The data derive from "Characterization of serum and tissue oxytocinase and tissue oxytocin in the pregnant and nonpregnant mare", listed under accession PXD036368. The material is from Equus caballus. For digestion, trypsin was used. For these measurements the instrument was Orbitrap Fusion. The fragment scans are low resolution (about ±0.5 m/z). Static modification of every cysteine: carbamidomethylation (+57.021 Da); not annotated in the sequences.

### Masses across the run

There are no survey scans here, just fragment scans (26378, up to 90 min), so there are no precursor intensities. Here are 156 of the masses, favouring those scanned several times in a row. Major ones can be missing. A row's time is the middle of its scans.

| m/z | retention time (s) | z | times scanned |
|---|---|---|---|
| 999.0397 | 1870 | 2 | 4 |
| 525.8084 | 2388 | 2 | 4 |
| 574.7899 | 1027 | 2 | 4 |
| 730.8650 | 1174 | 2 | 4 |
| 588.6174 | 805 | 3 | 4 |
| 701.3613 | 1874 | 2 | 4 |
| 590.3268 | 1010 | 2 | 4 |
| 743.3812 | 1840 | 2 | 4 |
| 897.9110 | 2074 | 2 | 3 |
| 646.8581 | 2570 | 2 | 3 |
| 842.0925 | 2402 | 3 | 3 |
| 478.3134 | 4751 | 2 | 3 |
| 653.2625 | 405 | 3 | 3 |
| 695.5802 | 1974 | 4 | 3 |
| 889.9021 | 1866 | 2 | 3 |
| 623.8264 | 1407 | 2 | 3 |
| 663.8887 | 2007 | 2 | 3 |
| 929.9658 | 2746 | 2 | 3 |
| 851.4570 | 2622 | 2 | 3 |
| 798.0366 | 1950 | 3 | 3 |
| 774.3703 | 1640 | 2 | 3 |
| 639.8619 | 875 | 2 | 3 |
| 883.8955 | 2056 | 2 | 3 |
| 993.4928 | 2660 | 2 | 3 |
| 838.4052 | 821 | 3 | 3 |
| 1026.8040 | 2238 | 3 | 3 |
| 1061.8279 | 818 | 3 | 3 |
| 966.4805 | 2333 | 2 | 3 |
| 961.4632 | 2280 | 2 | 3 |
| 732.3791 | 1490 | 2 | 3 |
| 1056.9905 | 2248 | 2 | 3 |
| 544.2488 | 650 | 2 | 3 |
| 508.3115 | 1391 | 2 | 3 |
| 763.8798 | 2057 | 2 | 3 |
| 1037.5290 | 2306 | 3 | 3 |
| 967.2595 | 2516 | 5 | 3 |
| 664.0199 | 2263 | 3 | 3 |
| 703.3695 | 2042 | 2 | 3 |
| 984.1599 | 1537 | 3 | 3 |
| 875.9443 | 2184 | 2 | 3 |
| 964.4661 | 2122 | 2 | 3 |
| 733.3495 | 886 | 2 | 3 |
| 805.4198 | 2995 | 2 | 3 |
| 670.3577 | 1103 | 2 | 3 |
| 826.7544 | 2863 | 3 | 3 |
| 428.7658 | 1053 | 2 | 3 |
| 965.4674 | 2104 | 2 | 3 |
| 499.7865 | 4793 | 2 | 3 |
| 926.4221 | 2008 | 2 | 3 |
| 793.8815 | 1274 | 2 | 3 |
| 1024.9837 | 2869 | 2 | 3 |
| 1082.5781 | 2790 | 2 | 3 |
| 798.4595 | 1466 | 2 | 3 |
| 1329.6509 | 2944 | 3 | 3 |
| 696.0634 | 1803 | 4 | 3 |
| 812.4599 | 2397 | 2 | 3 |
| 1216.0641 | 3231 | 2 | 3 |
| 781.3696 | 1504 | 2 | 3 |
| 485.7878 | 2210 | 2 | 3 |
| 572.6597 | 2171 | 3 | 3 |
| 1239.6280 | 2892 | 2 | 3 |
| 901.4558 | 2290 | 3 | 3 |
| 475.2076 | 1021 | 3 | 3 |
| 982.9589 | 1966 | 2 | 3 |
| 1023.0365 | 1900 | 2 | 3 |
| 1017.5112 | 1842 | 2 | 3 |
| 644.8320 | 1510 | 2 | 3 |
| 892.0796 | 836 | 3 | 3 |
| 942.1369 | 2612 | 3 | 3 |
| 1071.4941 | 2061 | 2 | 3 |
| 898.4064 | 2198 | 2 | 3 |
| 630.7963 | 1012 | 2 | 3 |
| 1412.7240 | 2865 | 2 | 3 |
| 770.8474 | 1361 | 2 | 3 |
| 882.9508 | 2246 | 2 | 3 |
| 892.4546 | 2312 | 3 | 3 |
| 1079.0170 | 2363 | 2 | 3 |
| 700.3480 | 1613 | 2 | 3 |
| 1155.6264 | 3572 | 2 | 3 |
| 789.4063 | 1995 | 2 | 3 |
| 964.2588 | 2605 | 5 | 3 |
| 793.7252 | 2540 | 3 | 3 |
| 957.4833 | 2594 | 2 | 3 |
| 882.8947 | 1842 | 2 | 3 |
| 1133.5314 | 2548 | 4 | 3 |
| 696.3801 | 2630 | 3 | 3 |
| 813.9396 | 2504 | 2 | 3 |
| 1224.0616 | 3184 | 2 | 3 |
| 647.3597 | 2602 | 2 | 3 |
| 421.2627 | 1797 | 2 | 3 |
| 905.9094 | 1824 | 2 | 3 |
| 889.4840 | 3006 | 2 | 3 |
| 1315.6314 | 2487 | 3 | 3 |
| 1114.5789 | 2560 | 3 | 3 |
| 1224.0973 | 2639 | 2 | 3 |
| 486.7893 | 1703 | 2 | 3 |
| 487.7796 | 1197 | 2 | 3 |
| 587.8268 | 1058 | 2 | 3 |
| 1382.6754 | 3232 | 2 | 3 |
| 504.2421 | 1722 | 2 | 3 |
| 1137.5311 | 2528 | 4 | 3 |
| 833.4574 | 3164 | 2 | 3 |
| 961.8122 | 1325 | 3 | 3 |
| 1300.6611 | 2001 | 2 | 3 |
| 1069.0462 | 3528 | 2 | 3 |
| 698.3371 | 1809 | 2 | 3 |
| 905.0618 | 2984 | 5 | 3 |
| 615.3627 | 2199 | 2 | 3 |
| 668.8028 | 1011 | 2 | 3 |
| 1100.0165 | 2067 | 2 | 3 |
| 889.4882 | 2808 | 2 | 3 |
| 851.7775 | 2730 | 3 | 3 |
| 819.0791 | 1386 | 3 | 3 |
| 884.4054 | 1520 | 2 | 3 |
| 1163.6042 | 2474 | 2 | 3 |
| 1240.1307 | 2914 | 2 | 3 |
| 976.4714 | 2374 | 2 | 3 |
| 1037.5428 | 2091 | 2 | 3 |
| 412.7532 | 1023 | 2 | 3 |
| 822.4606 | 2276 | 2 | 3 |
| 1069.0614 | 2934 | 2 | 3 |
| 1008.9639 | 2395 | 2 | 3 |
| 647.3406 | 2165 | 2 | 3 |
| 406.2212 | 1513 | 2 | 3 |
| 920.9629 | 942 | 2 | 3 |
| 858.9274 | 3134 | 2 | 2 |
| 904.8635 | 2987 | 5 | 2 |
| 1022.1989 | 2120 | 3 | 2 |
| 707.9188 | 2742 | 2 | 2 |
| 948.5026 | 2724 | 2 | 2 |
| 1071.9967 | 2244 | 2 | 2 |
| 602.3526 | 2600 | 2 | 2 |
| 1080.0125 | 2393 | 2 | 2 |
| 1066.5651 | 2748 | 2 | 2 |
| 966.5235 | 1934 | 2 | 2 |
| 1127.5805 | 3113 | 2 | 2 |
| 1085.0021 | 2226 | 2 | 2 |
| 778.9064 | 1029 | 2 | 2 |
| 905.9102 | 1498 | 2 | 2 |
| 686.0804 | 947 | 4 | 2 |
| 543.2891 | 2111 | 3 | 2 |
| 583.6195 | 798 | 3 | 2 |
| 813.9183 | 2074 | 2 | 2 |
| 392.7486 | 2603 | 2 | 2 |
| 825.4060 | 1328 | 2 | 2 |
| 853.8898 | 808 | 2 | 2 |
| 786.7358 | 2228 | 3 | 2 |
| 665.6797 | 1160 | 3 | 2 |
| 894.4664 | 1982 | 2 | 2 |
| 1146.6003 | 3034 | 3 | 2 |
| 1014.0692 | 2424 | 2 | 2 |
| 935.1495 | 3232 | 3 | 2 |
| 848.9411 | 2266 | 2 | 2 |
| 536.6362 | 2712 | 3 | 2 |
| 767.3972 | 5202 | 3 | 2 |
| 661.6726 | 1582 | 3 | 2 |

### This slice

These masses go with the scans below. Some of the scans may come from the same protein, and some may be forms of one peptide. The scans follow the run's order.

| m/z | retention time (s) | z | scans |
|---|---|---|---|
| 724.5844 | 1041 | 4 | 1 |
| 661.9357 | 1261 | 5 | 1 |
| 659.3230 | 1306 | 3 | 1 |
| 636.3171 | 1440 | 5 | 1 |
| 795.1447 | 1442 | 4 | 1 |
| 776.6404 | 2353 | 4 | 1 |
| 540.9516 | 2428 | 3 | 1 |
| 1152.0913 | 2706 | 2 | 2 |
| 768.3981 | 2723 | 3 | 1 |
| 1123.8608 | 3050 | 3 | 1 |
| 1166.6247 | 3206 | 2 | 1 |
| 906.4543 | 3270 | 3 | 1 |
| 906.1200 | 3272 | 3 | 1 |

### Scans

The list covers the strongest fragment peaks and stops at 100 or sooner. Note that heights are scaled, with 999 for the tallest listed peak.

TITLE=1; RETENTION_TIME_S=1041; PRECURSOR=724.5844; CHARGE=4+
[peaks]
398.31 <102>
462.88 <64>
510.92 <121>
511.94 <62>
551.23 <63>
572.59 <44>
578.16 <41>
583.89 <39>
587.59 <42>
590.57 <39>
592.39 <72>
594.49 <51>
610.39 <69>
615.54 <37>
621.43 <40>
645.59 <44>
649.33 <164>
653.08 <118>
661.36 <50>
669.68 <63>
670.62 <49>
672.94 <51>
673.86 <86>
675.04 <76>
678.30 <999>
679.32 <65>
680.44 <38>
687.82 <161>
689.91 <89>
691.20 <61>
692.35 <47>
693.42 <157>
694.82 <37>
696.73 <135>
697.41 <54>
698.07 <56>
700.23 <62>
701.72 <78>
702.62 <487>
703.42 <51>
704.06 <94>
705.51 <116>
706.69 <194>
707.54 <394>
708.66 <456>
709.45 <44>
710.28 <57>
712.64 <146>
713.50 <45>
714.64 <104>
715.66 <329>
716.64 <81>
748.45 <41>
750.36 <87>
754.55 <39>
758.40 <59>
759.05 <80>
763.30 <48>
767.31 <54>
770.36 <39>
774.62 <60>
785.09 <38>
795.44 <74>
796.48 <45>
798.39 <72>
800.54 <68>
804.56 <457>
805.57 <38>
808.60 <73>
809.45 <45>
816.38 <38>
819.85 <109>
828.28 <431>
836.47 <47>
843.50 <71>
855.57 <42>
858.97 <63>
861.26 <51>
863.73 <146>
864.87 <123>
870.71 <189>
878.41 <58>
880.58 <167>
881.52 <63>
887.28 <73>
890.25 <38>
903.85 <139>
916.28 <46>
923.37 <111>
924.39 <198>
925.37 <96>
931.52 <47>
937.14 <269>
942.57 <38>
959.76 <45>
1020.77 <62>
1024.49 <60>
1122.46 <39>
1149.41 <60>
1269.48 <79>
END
Peptide call: ADVQAHGEGQEFKTTCLVDEEEM[+15.9949]KK
Certainty: 0.99
Peak labels:
804.56  y20+++
828.28  y21+++
937.14  b17++
924.39  y7+
880.58  b16++
903.85  y23+++
696.73  y17+++ or b19+++
925.37  y7+ iso1
759.05  y19+++
1269.48  b12+
551.23  y4+
1122.46  b11+

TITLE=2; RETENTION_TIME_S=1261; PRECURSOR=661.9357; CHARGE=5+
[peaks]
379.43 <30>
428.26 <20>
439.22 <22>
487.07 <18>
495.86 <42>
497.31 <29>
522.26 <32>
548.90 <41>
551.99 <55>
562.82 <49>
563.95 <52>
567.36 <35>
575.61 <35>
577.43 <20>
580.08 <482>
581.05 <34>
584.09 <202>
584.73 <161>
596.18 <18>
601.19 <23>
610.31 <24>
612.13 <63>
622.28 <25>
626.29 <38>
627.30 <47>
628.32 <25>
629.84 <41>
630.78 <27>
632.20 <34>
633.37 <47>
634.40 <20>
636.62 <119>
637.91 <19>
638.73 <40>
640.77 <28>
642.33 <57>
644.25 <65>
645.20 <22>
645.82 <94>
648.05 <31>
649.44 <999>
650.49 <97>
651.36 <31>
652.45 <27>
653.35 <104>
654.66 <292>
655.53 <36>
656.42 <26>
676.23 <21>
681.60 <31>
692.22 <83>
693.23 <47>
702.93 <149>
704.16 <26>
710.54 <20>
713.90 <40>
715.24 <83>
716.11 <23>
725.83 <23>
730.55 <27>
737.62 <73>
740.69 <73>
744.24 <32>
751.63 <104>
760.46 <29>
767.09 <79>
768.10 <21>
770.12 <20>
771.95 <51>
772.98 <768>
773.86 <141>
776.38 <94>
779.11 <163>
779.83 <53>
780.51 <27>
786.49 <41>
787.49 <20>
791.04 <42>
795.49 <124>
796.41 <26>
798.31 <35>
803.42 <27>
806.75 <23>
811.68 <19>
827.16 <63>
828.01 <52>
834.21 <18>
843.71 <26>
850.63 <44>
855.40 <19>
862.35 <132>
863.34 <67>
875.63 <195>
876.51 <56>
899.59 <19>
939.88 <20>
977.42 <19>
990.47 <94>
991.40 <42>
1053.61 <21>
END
Peptide call: GM[+15.9949]EDKDGLKPIIDKPPEDSQPLEM[+15.9949]LGHRK
Certainty: 0.99
Peak labels:
772.98  y20+++
584.09  y15+++
875.63  y15++
779.11  b14++
702.93  y18+++
862.35  b8+
990.47  b9+
715.24  b13++
692.22  b6+
863.34  b8+ iso1
693.23  b6+ iso1
991.40  b9+ iso1
497.31  y4+
610.31  y5+

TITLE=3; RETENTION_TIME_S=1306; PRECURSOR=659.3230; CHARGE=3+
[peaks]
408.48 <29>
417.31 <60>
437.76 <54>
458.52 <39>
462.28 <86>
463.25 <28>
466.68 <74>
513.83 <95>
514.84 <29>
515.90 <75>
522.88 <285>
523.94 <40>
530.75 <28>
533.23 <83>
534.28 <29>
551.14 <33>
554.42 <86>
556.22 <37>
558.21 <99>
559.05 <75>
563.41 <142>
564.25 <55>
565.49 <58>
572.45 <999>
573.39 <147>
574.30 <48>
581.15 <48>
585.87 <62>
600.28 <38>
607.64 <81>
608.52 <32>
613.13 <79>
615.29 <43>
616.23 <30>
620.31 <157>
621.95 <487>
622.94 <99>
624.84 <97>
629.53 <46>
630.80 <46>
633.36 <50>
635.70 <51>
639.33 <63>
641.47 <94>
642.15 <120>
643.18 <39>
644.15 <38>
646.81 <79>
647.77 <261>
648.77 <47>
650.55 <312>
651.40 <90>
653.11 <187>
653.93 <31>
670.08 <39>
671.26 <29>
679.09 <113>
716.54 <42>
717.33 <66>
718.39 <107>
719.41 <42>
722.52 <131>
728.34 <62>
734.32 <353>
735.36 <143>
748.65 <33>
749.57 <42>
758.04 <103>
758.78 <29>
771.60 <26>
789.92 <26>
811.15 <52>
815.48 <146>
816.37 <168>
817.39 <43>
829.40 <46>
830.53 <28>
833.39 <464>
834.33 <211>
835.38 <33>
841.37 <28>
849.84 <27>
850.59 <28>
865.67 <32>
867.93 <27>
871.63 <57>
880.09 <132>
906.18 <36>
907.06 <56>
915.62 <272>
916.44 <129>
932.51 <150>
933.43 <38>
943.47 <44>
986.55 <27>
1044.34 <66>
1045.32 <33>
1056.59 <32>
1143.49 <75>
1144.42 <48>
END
Peptide call: FAHCVITSQVVNSADEAK
Certainty: 0.99
Peak labels:
572.45  b10++
621.95  b11++
833.39  y8+
734.32  y7+
522.88  b9++
915.62  b17++
834.33  y8+ iso1
816.37  y8-NH3+
620.31  y6+
932.51  y9+
815.48  b15++ or y8-H2O+
735.36  y7+ iso1
563.41  b10-H2O++
880.09  b16++
722.52  b13++
679.09  b12++
758.04  b14++
624.84  y12++
513.83  b9-H2O++
462.28  y4+
533.23  y5+
1143.49  b10+
728.34  b6+
1144.42  b10+ iso1
829.40  b7+
615.29  b5+
817.39  y8-NH3+ iso1
933.43  y9+ iso1
534.28  y5+ iso1
463.25  y4+ iso1
530.75  y10++
830.53  b7+ iso1

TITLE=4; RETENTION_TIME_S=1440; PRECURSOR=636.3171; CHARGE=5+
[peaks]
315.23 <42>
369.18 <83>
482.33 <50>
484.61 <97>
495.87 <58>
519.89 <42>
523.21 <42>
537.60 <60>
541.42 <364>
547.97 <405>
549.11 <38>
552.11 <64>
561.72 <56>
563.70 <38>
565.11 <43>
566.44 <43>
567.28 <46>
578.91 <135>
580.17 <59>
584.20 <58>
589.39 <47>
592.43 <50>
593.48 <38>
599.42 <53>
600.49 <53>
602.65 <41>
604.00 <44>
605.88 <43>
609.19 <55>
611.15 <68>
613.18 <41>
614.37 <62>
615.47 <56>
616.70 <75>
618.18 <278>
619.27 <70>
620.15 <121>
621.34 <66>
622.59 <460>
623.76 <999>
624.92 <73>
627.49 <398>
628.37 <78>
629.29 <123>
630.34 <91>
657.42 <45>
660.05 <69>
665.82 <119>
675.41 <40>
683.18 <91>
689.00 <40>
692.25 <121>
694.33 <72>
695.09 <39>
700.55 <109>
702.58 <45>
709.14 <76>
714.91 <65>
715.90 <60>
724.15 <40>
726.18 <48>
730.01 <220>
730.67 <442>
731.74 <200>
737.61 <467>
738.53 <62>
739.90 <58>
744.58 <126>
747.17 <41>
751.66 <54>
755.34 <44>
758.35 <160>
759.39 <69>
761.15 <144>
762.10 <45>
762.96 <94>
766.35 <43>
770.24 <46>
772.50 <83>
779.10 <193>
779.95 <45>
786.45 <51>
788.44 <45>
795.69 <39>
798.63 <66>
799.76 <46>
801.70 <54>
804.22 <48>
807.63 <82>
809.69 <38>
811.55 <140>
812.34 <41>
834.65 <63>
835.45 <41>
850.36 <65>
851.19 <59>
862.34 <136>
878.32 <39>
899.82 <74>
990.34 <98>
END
Compared with scan 2, the neutral mass is about 128.09 Da lighter. Recurring here: scan 2's b6+, b8+, b9+ and b14++. Moved by the same mass, divided by the ion's charge: that scan's y4+ to 369.18 (y3+ here), y5+ to 482.33 (y4+ here), y15++ to 811.55 (y14++ here), y15+++ to 541.42 (y14+++ here).
Peptide call: GM[+15.9949]EDKDGLKPIIDKPPEDSQPLEM[+15.9949]LGHR
Certainty: 0.99
Peak labels:
737.61  b20+++
622.59  y16+++
627.49  b17+++
541.42  y14+++
779.10  b14++
758.35  y6+
811.55  y14++
862.34  b8+
629.29  y5+
692.25  b6+
665.82  b18+++
990.34  b9+
762.96  y13++
369.18  y3+
807.63  b22+++
759.39  y6+ iso1
482.33  y4+

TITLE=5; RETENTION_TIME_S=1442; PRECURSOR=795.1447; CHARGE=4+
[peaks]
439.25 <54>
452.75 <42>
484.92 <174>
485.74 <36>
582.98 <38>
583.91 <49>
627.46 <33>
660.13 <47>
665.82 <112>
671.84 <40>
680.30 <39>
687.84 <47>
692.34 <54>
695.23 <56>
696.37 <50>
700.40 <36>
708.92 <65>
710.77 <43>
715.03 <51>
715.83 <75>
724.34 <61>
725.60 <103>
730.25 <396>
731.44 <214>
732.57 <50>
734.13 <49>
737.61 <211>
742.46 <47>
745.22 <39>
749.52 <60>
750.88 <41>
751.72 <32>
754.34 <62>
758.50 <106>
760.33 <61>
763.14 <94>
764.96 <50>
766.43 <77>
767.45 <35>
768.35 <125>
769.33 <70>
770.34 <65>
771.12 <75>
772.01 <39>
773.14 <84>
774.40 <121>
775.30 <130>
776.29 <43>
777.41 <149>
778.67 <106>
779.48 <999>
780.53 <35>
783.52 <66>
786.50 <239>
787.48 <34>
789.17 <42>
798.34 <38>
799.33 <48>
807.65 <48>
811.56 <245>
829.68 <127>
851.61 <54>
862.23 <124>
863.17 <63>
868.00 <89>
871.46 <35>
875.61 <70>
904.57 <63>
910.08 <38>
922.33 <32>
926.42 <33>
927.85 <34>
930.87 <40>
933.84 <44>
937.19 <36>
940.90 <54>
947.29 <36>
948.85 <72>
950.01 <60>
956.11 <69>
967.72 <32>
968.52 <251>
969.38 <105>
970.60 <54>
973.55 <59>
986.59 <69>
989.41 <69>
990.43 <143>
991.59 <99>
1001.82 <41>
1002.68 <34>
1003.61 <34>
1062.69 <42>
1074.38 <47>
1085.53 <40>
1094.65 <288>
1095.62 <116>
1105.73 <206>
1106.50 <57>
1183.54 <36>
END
Same neutral mass as scan 4, at another charge and at about the same time. Shared peaks include scan 4's b6+, b8+, b9+, b18+++, b20+++, y6+, y13++ and y14++.
Peptide call: GM[+15.9949]EDKDGLKPIIDKPPEDSQPLEM[+15.9949]LGHR
Certainty: 0.99
Peak labels:
730.25  y19+++
1094.65  y19++
968.52  y8+
811.56  y14++
737.61  b20+++
1105.73  b20++
484.92  y8++
990.43  b9+
829.68  y22+++
862.23  b8+
665.82  b18+++
758.50  y6+
969.38  y8+ iso1
991.59  b9+ iso1
763.14  y13++
868.00  y23+++
863.17  b8+ iso1
692.34  b6+
871.46  y7+

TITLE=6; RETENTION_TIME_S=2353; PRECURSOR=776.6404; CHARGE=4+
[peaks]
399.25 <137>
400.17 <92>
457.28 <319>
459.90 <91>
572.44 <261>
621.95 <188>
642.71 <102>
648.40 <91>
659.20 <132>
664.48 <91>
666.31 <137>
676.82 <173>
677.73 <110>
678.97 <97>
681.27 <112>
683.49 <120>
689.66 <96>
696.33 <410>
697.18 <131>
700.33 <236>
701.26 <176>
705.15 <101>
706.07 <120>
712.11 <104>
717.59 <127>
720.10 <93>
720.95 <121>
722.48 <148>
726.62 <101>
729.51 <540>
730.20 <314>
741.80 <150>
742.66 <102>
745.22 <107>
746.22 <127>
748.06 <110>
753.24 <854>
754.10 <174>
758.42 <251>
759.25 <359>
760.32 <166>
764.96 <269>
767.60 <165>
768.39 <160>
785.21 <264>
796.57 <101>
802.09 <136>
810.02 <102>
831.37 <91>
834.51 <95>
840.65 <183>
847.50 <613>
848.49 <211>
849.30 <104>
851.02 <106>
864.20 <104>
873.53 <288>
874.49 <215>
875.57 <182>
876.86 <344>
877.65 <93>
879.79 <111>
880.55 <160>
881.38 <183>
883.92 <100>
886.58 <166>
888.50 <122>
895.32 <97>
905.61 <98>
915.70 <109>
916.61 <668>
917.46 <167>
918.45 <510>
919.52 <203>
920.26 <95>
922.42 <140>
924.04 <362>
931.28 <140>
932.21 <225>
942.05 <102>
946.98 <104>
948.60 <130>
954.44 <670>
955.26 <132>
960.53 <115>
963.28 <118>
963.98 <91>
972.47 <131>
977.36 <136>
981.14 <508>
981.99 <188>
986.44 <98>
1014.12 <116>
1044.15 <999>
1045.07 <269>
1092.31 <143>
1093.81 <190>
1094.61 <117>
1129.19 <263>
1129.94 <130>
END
Peptide call: FAHCVITSQVVNSADEAKEVAFDVEIPK
Certainty: 0.99
Peak labels:
1044.15  b19++
954.44  b26+++
916.61  b25+++ or b8+
847.50  y7+
729.51  b20+++
918.45  y8+
981.14  y18++
696.33  b19+++
759.25  y21+++
730.20  y20+++
1129.19  b21++ or y21-H2O++
700.33  y6+
848.49  y7+ iso1
919.52  y8+ iso1

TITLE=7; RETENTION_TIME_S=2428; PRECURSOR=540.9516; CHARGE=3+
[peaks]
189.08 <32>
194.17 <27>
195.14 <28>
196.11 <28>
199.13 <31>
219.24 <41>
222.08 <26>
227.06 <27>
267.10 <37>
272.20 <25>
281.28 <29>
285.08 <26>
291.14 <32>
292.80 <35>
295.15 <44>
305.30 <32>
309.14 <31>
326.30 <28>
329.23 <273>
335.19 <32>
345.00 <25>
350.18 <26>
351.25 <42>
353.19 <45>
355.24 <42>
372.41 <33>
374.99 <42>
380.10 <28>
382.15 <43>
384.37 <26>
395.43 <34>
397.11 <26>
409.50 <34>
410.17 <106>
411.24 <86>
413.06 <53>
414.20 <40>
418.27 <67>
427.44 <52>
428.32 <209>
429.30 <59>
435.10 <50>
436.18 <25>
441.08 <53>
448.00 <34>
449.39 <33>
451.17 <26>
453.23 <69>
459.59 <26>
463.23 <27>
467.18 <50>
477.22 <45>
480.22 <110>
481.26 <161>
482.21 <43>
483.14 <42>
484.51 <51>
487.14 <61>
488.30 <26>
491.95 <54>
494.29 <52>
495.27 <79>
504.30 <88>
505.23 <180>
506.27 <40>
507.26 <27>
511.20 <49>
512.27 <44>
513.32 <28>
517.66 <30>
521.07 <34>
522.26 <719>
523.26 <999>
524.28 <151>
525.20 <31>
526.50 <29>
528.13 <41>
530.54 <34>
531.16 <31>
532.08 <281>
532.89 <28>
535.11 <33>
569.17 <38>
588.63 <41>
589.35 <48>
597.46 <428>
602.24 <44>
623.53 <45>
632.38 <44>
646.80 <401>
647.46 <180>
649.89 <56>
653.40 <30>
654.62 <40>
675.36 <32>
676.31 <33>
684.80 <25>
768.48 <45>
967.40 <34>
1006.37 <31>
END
Peptide call: TM[+15.9949]EQFSINLIVGPR
Certainty: 0.90
Peak labels:
523.26  y5-H2O+
597.46  b10++
646.80  b11++
532.08  b9-H2O++
329.23  y3+
428.32  y4+
524.28  y5-H2O+ iso1
410.17  y4-H2O+
429.30  y4+ iso1
768.48  y7+
967.40  b8+
653.40  b5+
272.20  y2+

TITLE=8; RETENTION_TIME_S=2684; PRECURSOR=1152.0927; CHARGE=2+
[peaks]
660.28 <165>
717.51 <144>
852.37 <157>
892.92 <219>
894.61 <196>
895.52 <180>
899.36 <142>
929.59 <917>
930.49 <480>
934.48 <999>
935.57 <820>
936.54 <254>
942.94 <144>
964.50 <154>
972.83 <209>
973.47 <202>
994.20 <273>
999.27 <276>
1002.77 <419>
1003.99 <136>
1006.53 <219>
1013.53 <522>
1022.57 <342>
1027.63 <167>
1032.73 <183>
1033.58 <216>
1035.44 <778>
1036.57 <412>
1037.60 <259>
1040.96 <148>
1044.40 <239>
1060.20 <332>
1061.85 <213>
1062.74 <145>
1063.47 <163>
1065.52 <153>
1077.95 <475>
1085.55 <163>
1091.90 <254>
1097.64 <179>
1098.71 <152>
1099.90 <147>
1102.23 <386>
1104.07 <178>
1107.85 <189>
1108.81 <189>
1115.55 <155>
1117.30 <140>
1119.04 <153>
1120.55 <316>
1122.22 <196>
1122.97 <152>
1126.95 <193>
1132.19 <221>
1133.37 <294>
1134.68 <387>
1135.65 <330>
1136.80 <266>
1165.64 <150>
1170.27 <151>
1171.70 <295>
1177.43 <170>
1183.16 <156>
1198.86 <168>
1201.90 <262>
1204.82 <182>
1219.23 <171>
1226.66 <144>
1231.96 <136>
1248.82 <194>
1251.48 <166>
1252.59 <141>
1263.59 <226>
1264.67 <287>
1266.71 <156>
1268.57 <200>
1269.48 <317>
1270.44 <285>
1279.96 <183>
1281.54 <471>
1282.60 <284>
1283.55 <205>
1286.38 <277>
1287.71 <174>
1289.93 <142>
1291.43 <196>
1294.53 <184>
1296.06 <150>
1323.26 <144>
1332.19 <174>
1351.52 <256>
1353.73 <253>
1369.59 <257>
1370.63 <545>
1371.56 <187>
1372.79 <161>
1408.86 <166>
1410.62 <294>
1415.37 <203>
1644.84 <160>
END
Peptide call: ALQM[+15.9949]SLAYQFVTPLTSM[+15.9949]TIR
Certainty: 0.90
Peak labels:
934.48  y8+
1035.44  y9+
1281.54  y11+
1036.57  y9+ iso1
1134.68  y10+
1022.57  b9+
1060.20  y18++
1135.65  y10+ iso1
1282.60  y11+ iso1
1369.59  b12+
1268.57  b11+
894.61  b8+
660.28  b6+

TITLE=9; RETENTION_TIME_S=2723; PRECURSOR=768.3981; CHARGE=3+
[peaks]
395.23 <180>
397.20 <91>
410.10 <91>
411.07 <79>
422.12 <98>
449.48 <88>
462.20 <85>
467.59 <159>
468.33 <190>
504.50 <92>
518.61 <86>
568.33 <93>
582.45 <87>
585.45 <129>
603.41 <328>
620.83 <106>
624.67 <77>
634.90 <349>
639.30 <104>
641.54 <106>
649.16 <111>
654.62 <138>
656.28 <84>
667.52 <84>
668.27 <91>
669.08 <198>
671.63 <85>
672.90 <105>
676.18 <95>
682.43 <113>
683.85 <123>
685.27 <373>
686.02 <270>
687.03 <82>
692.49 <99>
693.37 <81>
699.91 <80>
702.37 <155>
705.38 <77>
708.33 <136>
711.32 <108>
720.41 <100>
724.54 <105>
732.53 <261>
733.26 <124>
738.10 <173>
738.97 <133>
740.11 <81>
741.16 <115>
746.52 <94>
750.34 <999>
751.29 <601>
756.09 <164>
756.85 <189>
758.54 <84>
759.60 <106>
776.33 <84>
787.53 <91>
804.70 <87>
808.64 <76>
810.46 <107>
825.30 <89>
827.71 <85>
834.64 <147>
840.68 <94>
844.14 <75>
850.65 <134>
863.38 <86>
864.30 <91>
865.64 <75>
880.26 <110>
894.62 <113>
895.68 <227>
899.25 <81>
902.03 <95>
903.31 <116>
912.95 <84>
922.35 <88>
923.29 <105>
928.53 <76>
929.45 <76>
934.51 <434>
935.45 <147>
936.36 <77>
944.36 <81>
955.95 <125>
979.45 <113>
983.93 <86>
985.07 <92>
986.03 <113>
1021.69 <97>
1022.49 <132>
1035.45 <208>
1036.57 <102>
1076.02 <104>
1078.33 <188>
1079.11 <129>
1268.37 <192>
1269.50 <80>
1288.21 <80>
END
Same neutral mass as scan 8, at another charge. The peaks in common include that scan's b9+, y8+ and y9+.
Peptide call: ALQM[+15.9949]SLAYQFVTPLTSM[+15.9949]TIR
Certainty: 0.90
Peak labels:
934.51  y8+
685.27  b12++
634.90  b11++
1035.45  y9+
935.45  y8+ iso1
1022.49  b9+
585.45  b10++
641.54  y11++
1036.57  y9+ iso1
922.35  y16++
705.38  y12++

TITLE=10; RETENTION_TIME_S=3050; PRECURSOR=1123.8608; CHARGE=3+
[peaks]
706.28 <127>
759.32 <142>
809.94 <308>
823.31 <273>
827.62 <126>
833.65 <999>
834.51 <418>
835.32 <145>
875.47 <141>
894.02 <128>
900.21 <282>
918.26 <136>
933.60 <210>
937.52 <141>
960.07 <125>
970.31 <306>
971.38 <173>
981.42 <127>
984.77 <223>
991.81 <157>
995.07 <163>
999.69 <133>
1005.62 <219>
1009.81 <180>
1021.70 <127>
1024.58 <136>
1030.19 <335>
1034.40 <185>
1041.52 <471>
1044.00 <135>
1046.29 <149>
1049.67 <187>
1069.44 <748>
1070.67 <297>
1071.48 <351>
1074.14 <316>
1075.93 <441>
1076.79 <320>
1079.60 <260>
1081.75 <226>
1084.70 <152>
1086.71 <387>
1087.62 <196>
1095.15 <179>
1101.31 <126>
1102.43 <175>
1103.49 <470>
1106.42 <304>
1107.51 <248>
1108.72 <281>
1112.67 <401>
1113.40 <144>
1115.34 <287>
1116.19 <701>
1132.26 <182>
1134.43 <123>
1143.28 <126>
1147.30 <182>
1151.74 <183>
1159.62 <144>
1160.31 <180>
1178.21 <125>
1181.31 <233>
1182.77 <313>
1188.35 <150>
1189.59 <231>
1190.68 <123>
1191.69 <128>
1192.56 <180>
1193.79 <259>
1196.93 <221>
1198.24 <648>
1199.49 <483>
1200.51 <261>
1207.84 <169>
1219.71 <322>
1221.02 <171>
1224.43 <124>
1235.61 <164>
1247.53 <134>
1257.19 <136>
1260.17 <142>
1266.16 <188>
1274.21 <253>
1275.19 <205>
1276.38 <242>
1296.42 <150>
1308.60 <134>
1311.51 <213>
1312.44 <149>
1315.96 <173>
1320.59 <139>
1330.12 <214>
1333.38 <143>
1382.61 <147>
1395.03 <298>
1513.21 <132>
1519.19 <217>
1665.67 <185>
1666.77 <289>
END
Peptide call: GKFPLYNLGFGQNVDFNFLEVM[+15.9949]SM[+15.9949]ENNGR
Certainty: 0.90
Peak labels:
1069.44  y9+
1198.24  y10+
1086.71  b19++
1030.19  b18++
970.31  y8+
823.31  y7+
1274.21  b22++
1519.19  y26++
1311.51  y11+
933.60  b8+
971.38  y8+ iso1
1312.44  y11+ iso1
1024.58  y17++
706.28  b6+

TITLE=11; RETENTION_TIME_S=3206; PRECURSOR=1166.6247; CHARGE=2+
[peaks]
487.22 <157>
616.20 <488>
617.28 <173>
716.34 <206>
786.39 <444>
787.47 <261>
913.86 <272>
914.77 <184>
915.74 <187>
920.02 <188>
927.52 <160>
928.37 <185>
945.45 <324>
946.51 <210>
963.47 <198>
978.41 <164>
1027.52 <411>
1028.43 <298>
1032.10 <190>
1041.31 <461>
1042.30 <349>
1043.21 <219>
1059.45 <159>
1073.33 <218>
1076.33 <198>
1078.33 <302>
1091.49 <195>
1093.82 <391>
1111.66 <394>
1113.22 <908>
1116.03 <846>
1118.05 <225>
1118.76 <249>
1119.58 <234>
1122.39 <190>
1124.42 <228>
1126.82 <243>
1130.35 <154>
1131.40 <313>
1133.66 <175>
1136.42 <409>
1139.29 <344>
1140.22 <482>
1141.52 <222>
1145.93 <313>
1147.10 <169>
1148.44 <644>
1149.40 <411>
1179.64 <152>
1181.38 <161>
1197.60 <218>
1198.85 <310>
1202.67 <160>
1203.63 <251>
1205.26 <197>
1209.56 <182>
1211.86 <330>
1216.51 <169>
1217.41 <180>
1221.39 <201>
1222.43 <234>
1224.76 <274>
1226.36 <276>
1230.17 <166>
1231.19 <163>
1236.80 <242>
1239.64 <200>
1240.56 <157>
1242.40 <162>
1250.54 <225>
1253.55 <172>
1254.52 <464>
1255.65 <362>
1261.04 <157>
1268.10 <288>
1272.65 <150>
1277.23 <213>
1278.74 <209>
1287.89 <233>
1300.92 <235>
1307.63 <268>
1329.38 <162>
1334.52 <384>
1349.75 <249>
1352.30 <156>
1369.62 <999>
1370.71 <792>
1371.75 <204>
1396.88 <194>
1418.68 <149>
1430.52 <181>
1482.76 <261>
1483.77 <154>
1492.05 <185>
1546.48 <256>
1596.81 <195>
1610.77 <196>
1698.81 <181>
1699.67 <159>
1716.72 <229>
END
Peptide call: FTLEGSTNLN[+0.9840]GGLLQGIEILNK
Certainty: 0.95
Peak labels:
1369.62  y13+
1370.71  y13+ iso1
616.20  y5+
1254.52  y12+
786.39  y7+
1027.52  y9+
1255.65  y12+ iso1
1078.33  b10+
1028.43  y9+ iso1
1482.76  y14+
787.47  y7+ iso1
1716.72  b17+
1197.60  y11+
963.47  b9+
1596.81  y15+
1698.81  b17-H2O+
617.28  y5+ iso1
487.22  y4+
1483.77  y14+ iso1
1418.68  b14+

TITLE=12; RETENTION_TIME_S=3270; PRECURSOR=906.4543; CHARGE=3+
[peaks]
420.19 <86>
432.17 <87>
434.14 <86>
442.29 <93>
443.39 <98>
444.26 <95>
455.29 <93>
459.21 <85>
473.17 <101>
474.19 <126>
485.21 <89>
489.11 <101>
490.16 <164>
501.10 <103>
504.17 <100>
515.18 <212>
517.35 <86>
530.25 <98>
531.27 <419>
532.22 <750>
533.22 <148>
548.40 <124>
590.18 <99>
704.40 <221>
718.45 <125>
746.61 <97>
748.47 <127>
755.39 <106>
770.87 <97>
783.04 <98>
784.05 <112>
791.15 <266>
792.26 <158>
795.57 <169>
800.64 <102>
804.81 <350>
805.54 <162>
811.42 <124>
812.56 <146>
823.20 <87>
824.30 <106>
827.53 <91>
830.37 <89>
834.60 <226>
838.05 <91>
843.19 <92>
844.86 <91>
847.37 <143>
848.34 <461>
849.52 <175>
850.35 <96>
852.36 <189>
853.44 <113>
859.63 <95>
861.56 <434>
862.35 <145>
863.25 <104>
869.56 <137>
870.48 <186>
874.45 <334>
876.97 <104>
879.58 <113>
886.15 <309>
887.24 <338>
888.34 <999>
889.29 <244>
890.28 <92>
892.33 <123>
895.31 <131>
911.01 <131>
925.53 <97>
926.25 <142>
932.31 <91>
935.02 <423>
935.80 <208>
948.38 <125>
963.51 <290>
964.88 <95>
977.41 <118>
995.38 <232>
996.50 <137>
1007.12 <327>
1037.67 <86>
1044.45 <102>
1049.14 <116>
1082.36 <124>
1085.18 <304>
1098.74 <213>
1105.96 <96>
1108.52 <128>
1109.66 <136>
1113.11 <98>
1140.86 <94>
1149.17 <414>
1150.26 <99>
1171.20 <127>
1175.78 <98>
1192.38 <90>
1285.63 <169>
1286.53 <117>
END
Peptide call: ILGDMRP[+15.9949]GDYFDLVLFGSGVQSWK picked at isotope +1
Certainty: 0.65
Other contenders: ILGDM[+15.9949]RPGDYFDLVLFGSGVQSWK picked at isotope +1 - 0.35
Peak labels (best match):
848.34  y8+
861.56  b15++
935.02  b16++
1149.17  b21++
804.81  b14++
1007.12  b18++
1085.18  b20++
963.51  b17++
995.38  y9+
704.40  y6+
849.52  y8+ iso1
1285.63  b23++
996.50  y9+ iso1
1108.52  y10+
718.45  y13++
548.40  y4+
755.39  b13++
530.25  b5+ or y4-H2O+
420.19  y3+

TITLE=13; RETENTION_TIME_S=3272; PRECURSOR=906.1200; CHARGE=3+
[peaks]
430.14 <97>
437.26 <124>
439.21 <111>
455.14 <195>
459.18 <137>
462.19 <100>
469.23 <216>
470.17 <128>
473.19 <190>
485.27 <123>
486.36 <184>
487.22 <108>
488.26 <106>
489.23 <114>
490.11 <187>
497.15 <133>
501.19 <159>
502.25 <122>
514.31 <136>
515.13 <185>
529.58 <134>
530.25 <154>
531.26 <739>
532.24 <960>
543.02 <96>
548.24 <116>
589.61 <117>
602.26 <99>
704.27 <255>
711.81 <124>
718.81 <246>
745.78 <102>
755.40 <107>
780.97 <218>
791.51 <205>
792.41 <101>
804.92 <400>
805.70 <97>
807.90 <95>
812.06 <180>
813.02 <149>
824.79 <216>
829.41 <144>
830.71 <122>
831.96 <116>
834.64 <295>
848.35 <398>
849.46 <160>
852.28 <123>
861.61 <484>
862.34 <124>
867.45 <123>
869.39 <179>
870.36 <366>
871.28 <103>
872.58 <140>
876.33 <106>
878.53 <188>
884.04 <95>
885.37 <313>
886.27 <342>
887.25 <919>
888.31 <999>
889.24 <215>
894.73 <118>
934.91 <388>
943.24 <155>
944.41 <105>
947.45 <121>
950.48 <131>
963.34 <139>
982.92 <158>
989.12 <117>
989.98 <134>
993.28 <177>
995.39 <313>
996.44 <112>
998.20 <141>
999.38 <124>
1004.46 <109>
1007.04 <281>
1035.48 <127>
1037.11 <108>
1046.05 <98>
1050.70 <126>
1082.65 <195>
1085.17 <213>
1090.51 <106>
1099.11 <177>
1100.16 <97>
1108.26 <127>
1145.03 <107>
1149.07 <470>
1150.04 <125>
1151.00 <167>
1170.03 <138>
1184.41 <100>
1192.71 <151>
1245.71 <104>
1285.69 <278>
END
Peptide call: ILGDM[+15.9949]RPGDYFDLVLFGSGVQSWK
Certainty: 0.99
Peak labels:
861.61  b15++
1149.07  b21++
804.92  b14++
848.35  y8+
934.91  b16++
995.39  y9+
1007.04  b18++
1285.69  b23++
704.27  y6+
1085.17  b20++
486.36  b9++
849.46  y8+ iso1
1192.71  b22++
1035.48  b19++
548.24  y4+
996.44  y9+ iso1
755.40  b13++
1245.71  y22++

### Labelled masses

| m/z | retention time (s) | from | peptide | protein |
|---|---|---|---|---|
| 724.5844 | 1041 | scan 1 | ADVQAHGEGQEFKTTCLVDEEEM[+15.9949]KK | ITIH1 |
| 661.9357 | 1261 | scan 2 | GM[+15.9949]EDKDGLKPIIDKPPEDSQPLEM[+15.9949]LGHRK | ITIH1 |
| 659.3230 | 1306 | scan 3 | FAHCVITSQVVNSADEAK | ITIH1 |
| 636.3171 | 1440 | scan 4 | GM[+15.9949]EDKDGLKPIIDKPPEDSQPLEM[+15.9949]LGHR | ITIH1 |
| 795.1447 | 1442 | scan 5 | GM[+15.9949]EDKDGLKPIIDKPPEDSQPLEM[+15.9949]LGHR | ITIH1 |
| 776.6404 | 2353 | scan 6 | FAHCVITSQVVNSADEAKEVAFDVEIPK | ITIH1 |
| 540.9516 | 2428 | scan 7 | TM[+15.9949]EQFSINLIVGPR | ITIH1 |
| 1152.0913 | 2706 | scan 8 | ALQM[+15.9949]SLAYQFVTPLTSM[+15.9949]TIR | ITIH1 |
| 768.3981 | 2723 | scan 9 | ALQM[+15.9949]SLAYQFVTPLTSM[+15.9949]TIR | ITIH1 |
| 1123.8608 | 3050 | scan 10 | GKFPLYNLGFGQNVDFNFLEVM[+15.9949]SM[+15.9949]ENNGR | ITIH1 |
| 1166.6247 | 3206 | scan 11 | FTLEGSTNLN[+0.9840]GGLLQGIEILNK | ITIH1 |
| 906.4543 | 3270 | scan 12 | ILGDMRP[+15.9949]GDYFDLVLFGSGVQSWK picked at isotope +1 (site uncertain) | ITIH1 |
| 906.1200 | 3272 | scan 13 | ILGDM[+15.9949]RPGDYFDLVLFGSGVQSWK | ITIH1 |

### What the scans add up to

- Scans 1, 2, 3, 4, 5, 6, 7, 8, 9, 10, 11, 12 and 13: 10 peptides of Inter-alpha-trypsin inhibitor heavy chain H1 (ITIH1, A0A9L0S1S1). These scans cover residues 65-92, 141-154, 317-340, 361-382, 425-453, 524-548 and 592-640 of its 908 residues.